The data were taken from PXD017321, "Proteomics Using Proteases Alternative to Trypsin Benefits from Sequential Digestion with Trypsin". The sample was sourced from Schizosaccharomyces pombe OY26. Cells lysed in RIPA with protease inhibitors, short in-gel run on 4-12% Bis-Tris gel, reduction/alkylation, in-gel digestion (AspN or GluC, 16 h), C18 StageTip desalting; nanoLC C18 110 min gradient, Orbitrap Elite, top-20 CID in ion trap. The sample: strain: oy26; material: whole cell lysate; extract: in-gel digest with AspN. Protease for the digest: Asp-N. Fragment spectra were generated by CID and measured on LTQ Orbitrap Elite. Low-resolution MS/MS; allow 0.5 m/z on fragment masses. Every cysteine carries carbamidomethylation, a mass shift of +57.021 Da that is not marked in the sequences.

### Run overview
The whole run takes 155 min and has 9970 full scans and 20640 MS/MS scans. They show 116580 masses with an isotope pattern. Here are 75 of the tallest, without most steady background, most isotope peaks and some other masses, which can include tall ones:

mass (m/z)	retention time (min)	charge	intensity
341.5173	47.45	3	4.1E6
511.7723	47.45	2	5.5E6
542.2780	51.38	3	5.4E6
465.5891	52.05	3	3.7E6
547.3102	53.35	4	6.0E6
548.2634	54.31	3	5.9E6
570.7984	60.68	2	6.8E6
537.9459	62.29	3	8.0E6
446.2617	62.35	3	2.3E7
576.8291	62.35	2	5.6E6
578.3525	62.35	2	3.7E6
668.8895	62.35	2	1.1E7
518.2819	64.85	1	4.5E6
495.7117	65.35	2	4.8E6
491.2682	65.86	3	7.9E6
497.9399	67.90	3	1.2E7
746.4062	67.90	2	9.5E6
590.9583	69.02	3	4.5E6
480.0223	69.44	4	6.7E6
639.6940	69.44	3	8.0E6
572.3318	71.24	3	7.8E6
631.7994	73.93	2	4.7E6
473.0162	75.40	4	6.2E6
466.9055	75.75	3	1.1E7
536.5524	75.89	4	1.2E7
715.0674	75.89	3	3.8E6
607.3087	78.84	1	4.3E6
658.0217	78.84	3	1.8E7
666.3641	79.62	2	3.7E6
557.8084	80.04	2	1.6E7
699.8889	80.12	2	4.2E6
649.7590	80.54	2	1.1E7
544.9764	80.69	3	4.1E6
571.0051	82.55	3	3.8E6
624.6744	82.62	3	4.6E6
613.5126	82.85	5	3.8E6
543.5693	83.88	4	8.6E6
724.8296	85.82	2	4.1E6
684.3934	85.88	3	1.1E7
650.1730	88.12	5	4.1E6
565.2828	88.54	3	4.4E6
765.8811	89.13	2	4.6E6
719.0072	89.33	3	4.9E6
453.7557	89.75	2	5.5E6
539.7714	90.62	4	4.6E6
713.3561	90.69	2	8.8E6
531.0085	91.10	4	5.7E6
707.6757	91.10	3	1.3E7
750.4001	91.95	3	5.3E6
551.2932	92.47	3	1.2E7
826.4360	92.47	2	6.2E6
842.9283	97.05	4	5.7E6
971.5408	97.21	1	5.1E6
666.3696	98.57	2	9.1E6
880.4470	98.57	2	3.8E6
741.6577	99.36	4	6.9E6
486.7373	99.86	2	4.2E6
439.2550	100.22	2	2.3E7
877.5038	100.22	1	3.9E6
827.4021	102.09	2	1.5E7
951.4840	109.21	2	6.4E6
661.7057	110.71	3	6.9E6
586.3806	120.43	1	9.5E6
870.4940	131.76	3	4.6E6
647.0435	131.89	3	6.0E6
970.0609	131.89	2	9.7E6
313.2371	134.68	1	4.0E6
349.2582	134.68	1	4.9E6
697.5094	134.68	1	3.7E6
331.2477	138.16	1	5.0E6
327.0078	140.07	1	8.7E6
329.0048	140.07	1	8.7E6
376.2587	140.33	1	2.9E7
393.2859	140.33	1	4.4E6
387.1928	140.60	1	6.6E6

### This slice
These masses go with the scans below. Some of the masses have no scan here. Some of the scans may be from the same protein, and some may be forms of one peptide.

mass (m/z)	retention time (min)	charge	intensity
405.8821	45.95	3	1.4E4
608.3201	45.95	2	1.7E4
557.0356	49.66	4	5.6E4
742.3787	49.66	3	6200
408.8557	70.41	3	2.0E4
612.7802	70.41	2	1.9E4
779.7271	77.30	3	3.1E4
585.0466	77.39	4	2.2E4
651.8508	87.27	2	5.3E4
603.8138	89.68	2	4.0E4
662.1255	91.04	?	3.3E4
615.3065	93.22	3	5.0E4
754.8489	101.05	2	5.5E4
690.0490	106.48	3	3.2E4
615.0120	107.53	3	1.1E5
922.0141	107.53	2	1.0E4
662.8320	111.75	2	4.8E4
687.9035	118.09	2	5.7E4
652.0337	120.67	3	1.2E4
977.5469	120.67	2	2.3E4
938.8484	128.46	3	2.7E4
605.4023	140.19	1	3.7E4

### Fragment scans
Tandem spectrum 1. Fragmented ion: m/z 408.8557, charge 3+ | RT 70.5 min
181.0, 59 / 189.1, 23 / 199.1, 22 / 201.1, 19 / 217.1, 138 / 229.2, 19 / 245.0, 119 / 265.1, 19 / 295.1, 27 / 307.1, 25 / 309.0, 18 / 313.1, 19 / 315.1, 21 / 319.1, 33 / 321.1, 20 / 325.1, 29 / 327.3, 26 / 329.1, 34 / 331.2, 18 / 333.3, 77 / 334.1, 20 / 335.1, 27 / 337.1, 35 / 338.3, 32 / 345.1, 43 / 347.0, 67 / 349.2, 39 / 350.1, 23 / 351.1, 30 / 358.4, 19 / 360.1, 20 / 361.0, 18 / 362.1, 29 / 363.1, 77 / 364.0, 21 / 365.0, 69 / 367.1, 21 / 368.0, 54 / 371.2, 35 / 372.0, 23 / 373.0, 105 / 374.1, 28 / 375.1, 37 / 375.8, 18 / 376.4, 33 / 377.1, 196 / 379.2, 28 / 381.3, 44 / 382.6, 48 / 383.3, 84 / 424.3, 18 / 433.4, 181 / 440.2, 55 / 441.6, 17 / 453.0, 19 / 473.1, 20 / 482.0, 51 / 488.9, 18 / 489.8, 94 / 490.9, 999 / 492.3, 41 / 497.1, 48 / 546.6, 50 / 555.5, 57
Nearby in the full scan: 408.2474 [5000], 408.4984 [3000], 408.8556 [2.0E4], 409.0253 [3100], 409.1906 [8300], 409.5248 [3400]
Top candidate: DEDLSSHKFF [secure]
Annotated peaks:
  217.1 a2
  245.0 b2
  360.1 b3
  377.1 y6^2
  433.4 y7^2
  473.1 b4
  490.9 y8^2

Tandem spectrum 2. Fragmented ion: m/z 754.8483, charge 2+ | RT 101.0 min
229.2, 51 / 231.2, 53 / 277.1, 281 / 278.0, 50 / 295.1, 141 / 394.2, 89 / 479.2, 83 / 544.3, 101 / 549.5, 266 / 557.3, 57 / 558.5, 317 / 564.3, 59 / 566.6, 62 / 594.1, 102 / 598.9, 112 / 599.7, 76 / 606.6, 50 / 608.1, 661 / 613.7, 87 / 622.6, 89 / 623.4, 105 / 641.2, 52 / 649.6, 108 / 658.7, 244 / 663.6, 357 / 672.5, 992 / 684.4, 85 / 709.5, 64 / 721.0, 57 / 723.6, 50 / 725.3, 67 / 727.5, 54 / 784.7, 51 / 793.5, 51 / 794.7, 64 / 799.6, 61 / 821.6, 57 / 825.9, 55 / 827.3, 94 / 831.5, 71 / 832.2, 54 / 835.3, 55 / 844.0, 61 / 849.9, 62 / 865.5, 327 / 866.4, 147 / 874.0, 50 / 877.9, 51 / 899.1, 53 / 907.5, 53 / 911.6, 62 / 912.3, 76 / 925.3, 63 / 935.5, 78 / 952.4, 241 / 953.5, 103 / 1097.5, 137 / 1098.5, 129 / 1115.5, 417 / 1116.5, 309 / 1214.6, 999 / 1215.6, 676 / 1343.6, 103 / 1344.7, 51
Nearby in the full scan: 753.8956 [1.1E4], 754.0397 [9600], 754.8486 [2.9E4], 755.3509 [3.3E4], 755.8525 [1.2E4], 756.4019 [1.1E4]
Top candidate: DALGHLEESYVEF [probable]
Annotated peaks:
  277.1 y2-18
  295.1 y2
  394.2 y3
  557.3 y4
  558.5 b10^2
  608.1 b11^2
  672.5 b12^2
  865.5 b8
  866.4 b8 isotope
  952.4 b9
  953.5 b9 isotope
  1097.5 b10-18
  1115.5 b10
  1116.5 b10 isotope
  1214.6 b11
  1215.6 b11 isotope
  1343.6 b12
  1344.7 b12 isotope

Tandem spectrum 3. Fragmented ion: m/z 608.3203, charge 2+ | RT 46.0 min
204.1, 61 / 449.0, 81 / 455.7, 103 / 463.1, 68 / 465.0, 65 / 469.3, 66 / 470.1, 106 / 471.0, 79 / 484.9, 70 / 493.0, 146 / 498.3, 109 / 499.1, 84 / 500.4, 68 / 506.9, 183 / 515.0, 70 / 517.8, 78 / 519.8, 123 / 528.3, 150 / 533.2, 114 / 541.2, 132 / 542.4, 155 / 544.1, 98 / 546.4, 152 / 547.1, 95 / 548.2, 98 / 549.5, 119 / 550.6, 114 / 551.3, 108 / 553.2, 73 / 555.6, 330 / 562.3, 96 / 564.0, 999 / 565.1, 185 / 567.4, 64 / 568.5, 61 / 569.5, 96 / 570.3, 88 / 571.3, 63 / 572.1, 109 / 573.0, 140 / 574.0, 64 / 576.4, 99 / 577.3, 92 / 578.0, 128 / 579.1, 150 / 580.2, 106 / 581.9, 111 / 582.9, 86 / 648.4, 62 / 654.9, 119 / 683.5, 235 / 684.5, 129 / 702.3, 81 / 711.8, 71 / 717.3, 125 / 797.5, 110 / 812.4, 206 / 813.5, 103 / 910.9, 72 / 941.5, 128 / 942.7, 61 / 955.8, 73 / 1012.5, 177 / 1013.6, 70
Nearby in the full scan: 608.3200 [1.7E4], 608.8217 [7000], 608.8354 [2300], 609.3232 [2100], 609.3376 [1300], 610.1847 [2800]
Top candidate: DKVRALEEANA [secure]
Annotated peaks:
  204.1 y2
  506.9 b9^2
  533.2 y5
  553.2 b5-17
  564.0 b10^2
  683.5 b6
  684.5 b6 isotope
  717.3 y7
  812.4 b7
  813.5 b7 isotope
  941.5 b8
  942.7 b8 isotope
  1012.5 b9
  1013.6 b9 isotope

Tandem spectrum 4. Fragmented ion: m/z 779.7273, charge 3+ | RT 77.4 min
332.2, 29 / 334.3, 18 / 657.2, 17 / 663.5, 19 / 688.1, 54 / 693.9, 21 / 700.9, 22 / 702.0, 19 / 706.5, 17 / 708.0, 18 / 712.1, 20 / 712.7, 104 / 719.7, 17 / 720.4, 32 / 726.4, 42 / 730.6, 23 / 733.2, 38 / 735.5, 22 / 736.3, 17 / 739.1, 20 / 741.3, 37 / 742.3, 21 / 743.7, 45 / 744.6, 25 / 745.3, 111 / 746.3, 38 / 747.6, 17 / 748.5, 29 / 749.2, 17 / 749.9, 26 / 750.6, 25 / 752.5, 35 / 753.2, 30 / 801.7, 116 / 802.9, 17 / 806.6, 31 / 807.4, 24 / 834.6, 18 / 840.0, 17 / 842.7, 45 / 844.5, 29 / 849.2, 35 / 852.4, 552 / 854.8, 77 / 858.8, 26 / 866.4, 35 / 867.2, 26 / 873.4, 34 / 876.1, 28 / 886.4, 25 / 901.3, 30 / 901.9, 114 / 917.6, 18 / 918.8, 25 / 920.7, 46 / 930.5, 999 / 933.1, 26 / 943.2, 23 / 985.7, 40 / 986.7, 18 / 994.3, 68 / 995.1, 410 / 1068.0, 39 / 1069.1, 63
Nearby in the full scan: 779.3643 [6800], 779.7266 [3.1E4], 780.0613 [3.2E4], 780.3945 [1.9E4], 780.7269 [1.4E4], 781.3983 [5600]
Top candidate: DSFEGVTLNPVMRRKPGFESA [secure]
Annotated peaks:
  332.2 b3-18
  712.7 y19^3
  745.3 y13^2
  801.7 y14^2
  852.4 y15^2
  873.4 y8-18
  901.9 y16^2
  930.5 y17^2
  943.2 b17^2

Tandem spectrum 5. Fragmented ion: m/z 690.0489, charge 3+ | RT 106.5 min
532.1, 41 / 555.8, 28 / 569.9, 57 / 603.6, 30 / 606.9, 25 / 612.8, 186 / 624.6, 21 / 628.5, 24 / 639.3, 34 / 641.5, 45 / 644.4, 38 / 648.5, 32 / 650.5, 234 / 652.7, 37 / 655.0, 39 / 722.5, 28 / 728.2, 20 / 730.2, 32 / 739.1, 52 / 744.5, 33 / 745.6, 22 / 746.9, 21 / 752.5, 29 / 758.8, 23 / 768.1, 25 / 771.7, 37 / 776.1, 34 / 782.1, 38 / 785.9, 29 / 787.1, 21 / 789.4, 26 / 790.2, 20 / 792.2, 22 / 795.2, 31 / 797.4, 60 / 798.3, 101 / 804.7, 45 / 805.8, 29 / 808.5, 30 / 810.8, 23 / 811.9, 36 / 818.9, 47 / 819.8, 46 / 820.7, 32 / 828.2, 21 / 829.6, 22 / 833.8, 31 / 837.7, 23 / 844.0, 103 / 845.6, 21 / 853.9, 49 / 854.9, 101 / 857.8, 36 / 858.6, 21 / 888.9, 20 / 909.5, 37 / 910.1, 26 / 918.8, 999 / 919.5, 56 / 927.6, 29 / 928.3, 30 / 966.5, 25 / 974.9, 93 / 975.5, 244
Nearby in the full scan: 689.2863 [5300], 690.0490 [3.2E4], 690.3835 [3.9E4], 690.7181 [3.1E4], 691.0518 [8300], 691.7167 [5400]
Top candidate: DVFVGKLIHTPSLGELEIT [secure]
Annotated peaks:
  612.8 b17^3 or y17-18^3
  650.5 b18^3
  918.8 b17^2
  975.5 b18^2

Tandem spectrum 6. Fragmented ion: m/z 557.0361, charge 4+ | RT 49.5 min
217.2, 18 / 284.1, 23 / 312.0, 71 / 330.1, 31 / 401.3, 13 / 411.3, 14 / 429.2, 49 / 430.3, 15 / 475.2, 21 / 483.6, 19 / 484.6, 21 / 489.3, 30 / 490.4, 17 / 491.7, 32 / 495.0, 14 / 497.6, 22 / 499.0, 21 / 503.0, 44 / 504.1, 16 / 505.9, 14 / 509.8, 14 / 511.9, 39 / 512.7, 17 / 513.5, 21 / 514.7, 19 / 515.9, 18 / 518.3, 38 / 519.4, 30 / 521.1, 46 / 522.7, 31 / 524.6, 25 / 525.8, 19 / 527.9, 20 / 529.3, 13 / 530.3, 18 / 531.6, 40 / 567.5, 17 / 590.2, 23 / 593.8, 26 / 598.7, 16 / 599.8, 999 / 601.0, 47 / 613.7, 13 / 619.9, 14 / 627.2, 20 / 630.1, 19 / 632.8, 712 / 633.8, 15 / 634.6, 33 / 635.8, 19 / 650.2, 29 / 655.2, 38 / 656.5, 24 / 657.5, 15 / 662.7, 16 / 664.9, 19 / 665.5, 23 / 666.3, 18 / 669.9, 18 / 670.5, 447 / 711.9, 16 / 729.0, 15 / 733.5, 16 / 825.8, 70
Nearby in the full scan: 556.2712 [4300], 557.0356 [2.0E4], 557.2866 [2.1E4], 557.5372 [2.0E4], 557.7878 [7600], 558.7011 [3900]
Top candidate: DTLVFPSHQGGANHVYRKQA [secure]
Annotated peaks:
  330.1 b3
  429.2 b4
  430.3 b4 isotope
  599.8 y16^3
  632.8 y17^3
  670.5 y18^3

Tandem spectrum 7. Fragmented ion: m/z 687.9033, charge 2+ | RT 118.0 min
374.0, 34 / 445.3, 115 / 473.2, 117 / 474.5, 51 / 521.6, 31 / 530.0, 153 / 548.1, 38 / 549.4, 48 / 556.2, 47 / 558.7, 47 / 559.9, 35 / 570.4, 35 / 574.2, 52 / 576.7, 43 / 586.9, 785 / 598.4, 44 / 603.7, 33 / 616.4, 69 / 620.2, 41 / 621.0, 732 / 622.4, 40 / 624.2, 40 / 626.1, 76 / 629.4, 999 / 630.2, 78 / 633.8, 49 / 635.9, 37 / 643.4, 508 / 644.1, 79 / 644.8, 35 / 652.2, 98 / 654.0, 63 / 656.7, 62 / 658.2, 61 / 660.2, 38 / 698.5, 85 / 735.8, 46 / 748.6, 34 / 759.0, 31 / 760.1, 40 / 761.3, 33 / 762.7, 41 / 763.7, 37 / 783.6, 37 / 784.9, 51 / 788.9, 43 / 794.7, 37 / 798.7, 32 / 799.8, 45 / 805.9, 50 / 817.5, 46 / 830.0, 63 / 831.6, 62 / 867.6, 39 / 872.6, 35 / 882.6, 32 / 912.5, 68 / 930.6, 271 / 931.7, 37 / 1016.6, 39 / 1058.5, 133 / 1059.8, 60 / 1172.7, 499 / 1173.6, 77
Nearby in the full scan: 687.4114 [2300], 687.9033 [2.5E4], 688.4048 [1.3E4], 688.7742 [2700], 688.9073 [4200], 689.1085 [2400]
Top candidate: DLLSFQLIKNIA [secure]
Annotated peaks:
  445.3 y4
  530.0 b9^2
  586.9 b10^2
  643.4 b11^2
  817.5 b7
  912.5 b8-18
  930.6 b8
  931.7 b8 isotope
  1016.6 y9-17
  1058.5 b9
  1172.7 b10
  1173.6 b10 isotope

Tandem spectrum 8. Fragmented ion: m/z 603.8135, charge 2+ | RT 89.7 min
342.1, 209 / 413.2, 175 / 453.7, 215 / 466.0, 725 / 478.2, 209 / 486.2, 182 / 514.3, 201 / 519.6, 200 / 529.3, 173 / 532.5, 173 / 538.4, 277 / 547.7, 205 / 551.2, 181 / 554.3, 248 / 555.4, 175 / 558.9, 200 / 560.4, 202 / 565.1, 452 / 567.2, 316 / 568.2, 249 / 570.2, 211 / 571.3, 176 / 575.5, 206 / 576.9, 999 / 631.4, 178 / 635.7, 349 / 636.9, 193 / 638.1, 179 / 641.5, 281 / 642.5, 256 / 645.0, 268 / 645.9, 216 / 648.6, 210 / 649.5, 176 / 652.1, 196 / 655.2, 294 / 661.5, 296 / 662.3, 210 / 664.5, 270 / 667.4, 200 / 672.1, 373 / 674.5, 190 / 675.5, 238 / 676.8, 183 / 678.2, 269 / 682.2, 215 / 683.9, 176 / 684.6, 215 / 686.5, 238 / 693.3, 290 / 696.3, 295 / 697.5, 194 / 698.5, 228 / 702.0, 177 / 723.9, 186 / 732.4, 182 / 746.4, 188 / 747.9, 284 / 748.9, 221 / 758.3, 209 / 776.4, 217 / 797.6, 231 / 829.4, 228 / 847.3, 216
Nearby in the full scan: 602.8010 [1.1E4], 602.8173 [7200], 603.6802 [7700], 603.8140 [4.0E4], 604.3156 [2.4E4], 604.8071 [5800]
Top candidate: DLLATQSIASST [probable]
Annotated peaks:
  342.1 b3
  413.2 b4
  478.2 y5
  486.2 a5
  514.3 b5
  565.1 y6
  693.3 y7

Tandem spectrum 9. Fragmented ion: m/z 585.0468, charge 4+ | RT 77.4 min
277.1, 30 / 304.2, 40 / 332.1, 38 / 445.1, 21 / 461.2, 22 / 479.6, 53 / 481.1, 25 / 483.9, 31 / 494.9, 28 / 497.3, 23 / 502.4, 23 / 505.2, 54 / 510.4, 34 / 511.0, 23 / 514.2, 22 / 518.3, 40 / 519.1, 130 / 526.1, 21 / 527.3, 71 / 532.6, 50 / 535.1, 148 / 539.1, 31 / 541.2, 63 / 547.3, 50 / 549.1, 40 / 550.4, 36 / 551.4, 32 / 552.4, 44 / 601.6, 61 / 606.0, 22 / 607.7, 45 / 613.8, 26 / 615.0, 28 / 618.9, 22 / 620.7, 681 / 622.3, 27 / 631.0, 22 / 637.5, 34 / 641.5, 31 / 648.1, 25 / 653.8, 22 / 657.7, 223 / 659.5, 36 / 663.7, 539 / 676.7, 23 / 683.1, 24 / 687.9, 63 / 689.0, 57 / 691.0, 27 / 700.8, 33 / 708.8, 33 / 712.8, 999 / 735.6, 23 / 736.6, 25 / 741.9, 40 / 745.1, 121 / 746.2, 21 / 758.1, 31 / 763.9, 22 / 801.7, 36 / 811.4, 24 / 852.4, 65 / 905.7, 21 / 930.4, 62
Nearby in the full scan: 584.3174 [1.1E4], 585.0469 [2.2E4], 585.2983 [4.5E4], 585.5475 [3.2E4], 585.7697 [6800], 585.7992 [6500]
Top candidate: DSFEGVTLNPVMRRKPGFESA [secure]
Annotated peaks:
  519.1 b5-17
  535.1 b14^3 or y14^3
  620.7 y17^3
  657.7 y18-18^3 or y18-17^3
  663.7 y18^3
  712.8 y19^3
  745.1 y13^2

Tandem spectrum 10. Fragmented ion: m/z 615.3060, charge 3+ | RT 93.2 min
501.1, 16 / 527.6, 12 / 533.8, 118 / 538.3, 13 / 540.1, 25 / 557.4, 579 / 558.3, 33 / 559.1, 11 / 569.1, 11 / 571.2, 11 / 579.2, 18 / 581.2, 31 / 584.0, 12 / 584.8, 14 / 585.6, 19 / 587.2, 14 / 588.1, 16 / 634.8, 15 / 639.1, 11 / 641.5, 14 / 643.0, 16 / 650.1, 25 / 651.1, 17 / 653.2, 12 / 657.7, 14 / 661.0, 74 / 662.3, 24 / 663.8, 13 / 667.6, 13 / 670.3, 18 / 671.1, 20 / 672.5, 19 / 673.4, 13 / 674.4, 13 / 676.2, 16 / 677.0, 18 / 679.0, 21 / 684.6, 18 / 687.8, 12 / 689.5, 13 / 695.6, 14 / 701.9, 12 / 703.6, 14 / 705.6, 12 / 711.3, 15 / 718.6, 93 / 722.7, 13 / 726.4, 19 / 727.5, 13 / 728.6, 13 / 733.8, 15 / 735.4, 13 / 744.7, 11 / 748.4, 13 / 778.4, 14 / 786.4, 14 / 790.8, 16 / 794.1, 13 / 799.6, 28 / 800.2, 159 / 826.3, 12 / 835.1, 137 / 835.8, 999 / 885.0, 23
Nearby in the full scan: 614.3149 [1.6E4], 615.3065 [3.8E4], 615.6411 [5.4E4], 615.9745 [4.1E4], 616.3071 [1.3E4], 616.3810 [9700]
Top candidate: DEFFRVKGVPEMYAVG [probable]
Annotated peaks:
  533.8 b13^3
  557.4 b14^3
  718.6 b12^2
  800.2 b13^2 or y14^2
  835.8 b14^2
  885.0 b15^2

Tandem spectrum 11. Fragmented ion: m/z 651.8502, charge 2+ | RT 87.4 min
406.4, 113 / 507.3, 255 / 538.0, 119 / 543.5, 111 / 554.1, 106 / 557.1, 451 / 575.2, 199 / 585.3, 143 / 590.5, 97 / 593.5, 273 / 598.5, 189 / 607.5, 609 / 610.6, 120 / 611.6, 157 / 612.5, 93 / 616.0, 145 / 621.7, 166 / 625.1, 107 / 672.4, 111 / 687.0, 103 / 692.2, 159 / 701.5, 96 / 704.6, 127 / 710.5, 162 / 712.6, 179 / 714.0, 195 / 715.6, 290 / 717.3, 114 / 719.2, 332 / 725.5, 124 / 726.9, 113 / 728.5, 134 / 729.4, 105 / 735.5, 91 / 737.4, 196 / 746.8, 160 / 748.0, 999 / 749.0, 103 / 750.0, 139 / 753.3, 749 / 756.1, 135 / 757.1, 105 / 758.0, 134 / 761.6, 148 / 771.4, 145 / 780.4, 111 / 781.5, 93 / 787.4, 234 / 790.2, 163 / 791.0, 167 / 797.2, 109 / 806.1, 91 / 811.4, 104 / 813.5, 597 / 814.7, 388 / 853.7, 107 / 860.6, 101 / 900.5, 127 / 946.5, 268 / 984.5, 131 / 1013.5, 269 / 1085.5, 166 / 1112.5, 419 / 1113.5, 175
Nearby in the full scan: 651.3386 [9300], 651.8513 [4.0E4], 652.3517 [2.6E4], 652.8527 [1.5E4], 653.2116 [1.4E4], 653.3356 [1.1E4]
Top candidate: DIKPPGYELVTA [secure]
Annotated peaks:
  538.0 y10^2
  557.1 b10^2
  607.5 b11^2
  753.3 b7-18
  771.4 b7
  900.5 b8
  946.5 y9
  1013.5 b9
  1112.5 b10
  1113.5 b10 isotope

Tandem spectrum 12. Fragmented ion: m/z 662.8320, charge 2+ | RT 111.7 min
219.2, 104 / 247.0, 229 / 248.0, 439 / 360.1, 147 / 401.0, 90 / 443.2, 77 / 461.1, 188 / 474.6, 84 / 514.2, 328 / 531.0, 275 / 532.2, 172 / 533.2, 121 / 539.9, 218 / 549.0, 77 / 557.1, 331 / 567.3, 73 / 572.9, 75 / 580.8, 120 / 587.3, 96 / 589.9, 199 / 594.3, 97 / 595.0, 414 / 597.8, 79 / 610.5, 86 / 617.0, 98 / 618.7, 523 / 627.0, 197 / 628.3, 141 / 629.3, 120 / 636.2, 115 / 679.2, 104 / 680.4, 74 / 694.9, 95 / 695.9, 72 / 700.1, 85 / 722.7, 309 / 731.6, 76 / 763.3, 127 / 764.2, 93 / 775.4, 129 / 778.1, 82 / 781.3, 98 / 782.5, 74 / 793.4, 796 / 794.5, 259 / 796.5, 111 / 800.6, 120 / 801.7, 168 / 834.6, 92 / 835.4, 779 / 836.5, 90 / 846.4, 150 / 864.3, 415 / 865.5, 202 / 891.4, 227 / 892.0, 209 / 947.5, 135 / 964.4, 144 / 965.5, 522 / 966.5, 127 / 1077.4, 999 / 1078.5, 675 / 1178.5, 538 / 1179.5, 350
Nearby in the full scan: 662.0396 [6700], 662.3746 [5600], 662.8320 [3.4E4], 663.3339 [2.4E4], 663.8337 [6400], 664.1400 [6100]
Top candidate: DMLTAFRELTQ [secure]
Annotated peaks:
  247.0 b2
  248.0 y2
  360.1 b3
  443.2 b4-18
  461.1 b4
  514.2 b5-18
  539.9 y9^2
  589.9 b10^2
  679.2 b6
  775.4 y6-18
  793.4 y6
  794.5 y6 isotope
  835.4 b7
  836.5 b7 isotope
  846.4 y7-18
  864.3 y7
  865.5 y7 isotope
  947.5 y8-18 or b8-17
  964.4 b8
  965.5 y8
  966.5 y8 isotope
  1077.4 b9
  1078.5 y9
  1178.5 b10
  1179.5 b10 isotope

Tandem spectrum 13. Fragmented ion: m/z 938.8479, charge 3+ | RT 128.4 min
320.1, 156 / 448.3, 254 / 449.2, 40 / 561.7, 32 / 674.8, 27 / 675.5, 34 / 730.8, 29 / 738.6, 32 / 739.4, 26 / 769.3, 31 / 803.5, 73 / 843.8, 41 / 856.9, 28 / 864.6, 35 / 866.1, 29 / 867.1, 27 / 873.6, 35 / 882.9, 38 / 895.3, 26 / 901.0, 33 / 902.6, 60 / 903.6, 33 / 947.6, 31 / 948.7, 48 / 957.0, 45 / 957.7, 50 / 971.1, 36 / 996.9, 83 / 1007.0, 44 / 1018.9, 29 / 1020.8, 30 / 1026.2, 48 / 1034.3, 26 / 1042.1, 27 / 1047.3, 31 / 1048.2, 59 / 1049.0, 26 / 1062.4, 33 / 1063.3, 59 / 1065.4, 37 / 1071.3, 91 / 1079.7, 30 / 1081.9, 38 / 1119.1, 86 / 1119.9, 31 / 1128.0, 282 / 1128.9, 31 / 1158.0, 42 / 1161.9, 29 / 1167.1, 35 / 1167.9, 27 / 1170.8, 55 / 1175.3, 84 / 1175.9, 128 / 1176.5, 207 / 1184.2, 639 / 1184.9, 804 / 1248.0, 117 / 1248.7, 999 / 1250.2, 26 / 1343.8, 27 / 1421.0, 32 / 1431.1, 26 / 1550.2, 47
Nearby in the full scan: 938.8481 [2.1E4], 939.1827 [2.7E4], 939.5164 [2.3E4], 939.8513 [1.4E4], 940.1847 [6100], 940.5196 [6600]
Top candidate: DKIYISNLPLNLGEDQVVELLKPFG [probable]
Annotated peaks:
  320.1 y3
  448.3 y4
  449.2 y4 isotope
  803.5 y7
  902.6 y8
  903.6 y8 isotope
  947.6 b8
  957.0 b17^2
  1048.2 y19^2
  1071.3 b19^2
  1128.0 b20^2
  1175.3 b21-18^2
  1175.9 b21-17^2
  1184.2 b21^2
  1248.0 b22^2

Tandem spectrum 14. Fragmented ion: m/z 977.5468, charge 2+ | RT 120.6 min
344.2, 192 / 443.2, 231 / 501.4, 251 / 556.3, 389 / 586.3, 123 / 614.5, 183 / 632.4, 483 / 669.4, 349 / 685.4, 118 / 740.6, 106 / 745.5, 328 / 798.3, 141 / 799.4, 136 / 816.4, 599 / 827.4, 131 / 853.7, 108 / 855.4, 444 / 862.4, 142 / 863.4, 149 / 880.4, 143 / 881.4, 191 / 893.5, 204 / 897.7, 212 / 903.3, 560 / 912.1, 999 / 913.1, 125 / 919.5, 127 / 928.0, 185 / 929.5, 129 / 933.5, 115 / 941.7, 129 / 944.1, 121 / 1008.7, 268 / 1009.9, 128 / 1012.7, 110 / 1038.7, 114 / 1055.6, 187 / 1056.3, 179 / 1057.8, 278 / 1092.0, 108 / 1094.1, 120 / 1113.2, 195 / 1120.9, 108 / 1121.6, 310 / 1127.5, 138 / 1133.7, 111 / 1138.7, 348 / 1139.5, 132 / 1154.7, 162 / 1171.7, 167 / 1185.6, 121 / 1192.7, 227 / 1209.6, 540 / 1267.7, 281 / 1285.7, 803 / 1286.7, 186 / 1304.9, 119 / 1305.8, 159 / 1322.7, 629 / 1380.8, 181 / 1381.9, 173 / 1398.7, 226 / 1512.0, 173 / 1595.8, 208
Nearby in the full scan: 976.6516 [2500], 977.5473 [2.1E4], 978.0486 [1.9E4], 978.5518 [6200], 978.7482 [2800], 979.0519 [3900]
Top candidate: DIDVLINNAGLALGTDKVI [secure]
Annotated peaks:
  344.2 b3
  443.2 b4
  556.3 b5
  586.3 y12^2
  632.4 y6
  669.4 b6
  745.5 y7
  816.4 y8
  862.4 b17^2
  880.4 b8-17
  912.1 b18^2
  929.5 y9
  1121.6 b11-17
  1138.7 b11
  1139.5 b11 isotope
  1154.7 y12-17
  1171.7 y12
  1192.7 b12-17
  1209.6 b12
  1267.7 y13-18
  1285.7 y13
  1286.7 y13 isotope
  1322.7 b13
  1380.8 y14-18
  1381.9 y14-18 isotope
  1398.7 y14
  1512.0 y15
  1595.8 b16

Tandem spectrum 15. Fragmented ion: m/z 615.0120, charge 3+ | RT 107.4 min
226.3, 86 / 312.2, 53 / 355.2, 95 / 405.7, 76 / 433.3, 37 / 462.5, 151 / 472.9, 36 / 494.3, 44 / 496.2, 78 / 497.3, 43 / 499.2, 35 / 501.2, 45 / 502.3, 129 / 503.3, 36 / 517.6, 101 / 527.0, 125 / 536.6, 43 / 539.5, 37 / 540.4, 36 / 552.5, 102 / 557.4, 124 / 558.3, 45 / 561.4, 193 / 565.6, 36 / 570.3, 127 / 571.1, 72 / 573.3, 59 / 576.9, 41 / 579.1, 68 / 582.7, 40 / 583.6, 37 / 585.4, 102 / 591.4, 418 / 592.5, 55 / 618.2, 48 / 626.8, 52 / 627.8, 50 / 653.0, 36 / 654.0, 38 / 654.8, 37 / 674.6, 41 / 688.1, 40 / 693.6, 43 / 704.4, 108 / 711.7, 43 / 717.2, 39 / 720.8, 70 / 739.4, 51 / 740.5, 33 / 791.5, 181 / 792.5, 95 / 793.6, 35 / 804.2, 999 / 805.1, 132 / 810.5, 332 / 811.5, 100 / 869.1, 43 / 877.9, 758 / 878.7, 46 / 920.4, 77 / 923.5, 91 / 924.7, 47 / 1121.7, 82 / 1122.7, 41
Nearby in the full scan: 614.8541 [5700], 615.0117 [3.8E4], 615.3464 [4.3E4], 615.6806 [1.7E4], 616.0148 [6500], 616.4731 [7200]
Top candidate: DLKSIPGVIESLPKEFA [secure]
Annotated peaks:
  405.7 b8^2
  462.5 b9^2
  494.3 y4
  517.6 y9^2
  527.0 b10^2
  557.4 b5
  558.3 b5 isotope
  561.4 b11-18^2
  570.3 b11^2
  573.3 y5-18
  585.4 b16^3
  591.4 y5
  592.5 y5 isotope
  626.8 b12^2
  704.4 y6
  739.4 b14^2
  791.5 y7
  792.5 y7 isotope
  804.2 b15^2
  810.5 b8
  811.5 b8 isotope
  877.9 b16^2
  920.4 y8
  923.5 b9
  1121.7 b11-18

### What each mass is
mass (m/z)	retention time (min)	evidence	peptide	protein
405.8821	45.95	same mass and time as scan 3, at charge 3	DKVRALEEANA	KRT14 of Homo sapiens (or a close relative), a contaminant
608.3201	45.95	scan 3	DKVRALEEANA	KRT14 of Homo sapiens (or a close relative), a contaminant
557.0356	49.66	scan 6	DTLVFPSHQGGANHVYRKQA	SPAC521.03
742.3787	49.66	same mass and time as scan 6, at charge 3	DTLVFPSHQGGANHVYRKQA	SPAC521.03
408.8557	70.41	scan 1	DEDLSSHKFF	gpt1
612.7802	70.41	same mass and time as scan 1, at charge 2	DEDLSSHKFF	gpt1
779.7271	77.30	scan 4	DSFEGVTLNPVMRRKPGFESA	gpt1
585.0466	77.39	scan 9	DSFEGVTLNPVMRRKPGFESA	gpt1
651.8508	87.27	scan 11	DIKPPGYELVTA	prp2
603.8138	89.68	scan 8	DLLATQSIASST	gpt1
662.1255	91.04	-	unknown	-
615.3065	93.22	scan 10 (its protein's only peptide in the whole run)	DEFFRVKGVPEMYAVG	SPBC947.15c (rests on one peptide)
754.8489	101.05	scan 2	DALGHLEESYVEF	gpt1
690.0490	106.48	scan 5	DVFVGKLIHTPSLGELEIT	SPCC1672.03c
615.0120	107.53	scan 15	DLKSIPGVIESLPKEFA	SPAC521.03
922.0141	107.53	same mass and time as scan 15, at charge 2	DLKSIPGVIESLPKEFA	SPAC521.03
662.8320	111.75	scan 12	DMLTAFRELTQ	gpt1
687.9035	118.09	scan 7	DLLSFQLIKNIA	prp2
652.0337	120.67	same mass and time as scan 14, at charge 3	DIDVLINNAGLALGTDKVI	SPAC521.03
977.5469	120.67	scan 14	DIDVLINNAGLALGTDKVI	SPAC521.03
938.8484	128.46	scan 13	DKIYISNLPLNLGEDQVVELLKPFG	prp2
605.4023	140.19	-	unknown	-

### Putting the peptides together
- Scans 1, 2, 4, 8, 9 and 12: 5 peptides of UDP-glucose:glycoprotein glucosyltransferase (gpt1, Q09140). These scans cover residues 280-302, 954-966, 1105-1125 and 1129-1138 of its 1448 residues.
- Scans 6, 14 and 15: 3 peptides of NADP-dependent 3-hydroxy acid dehydrogenase (SPAC521.03, Q9P7B4). These scans cover residues 68-103 and 240-259 of its 259 residues.
- Scans 7, 11 and 13: 3 peptides of Splicing factor U2AF 59 kDa subunit (prp2, P36629). These scans cover residues 136-147 and 310-346 of its 517 residues.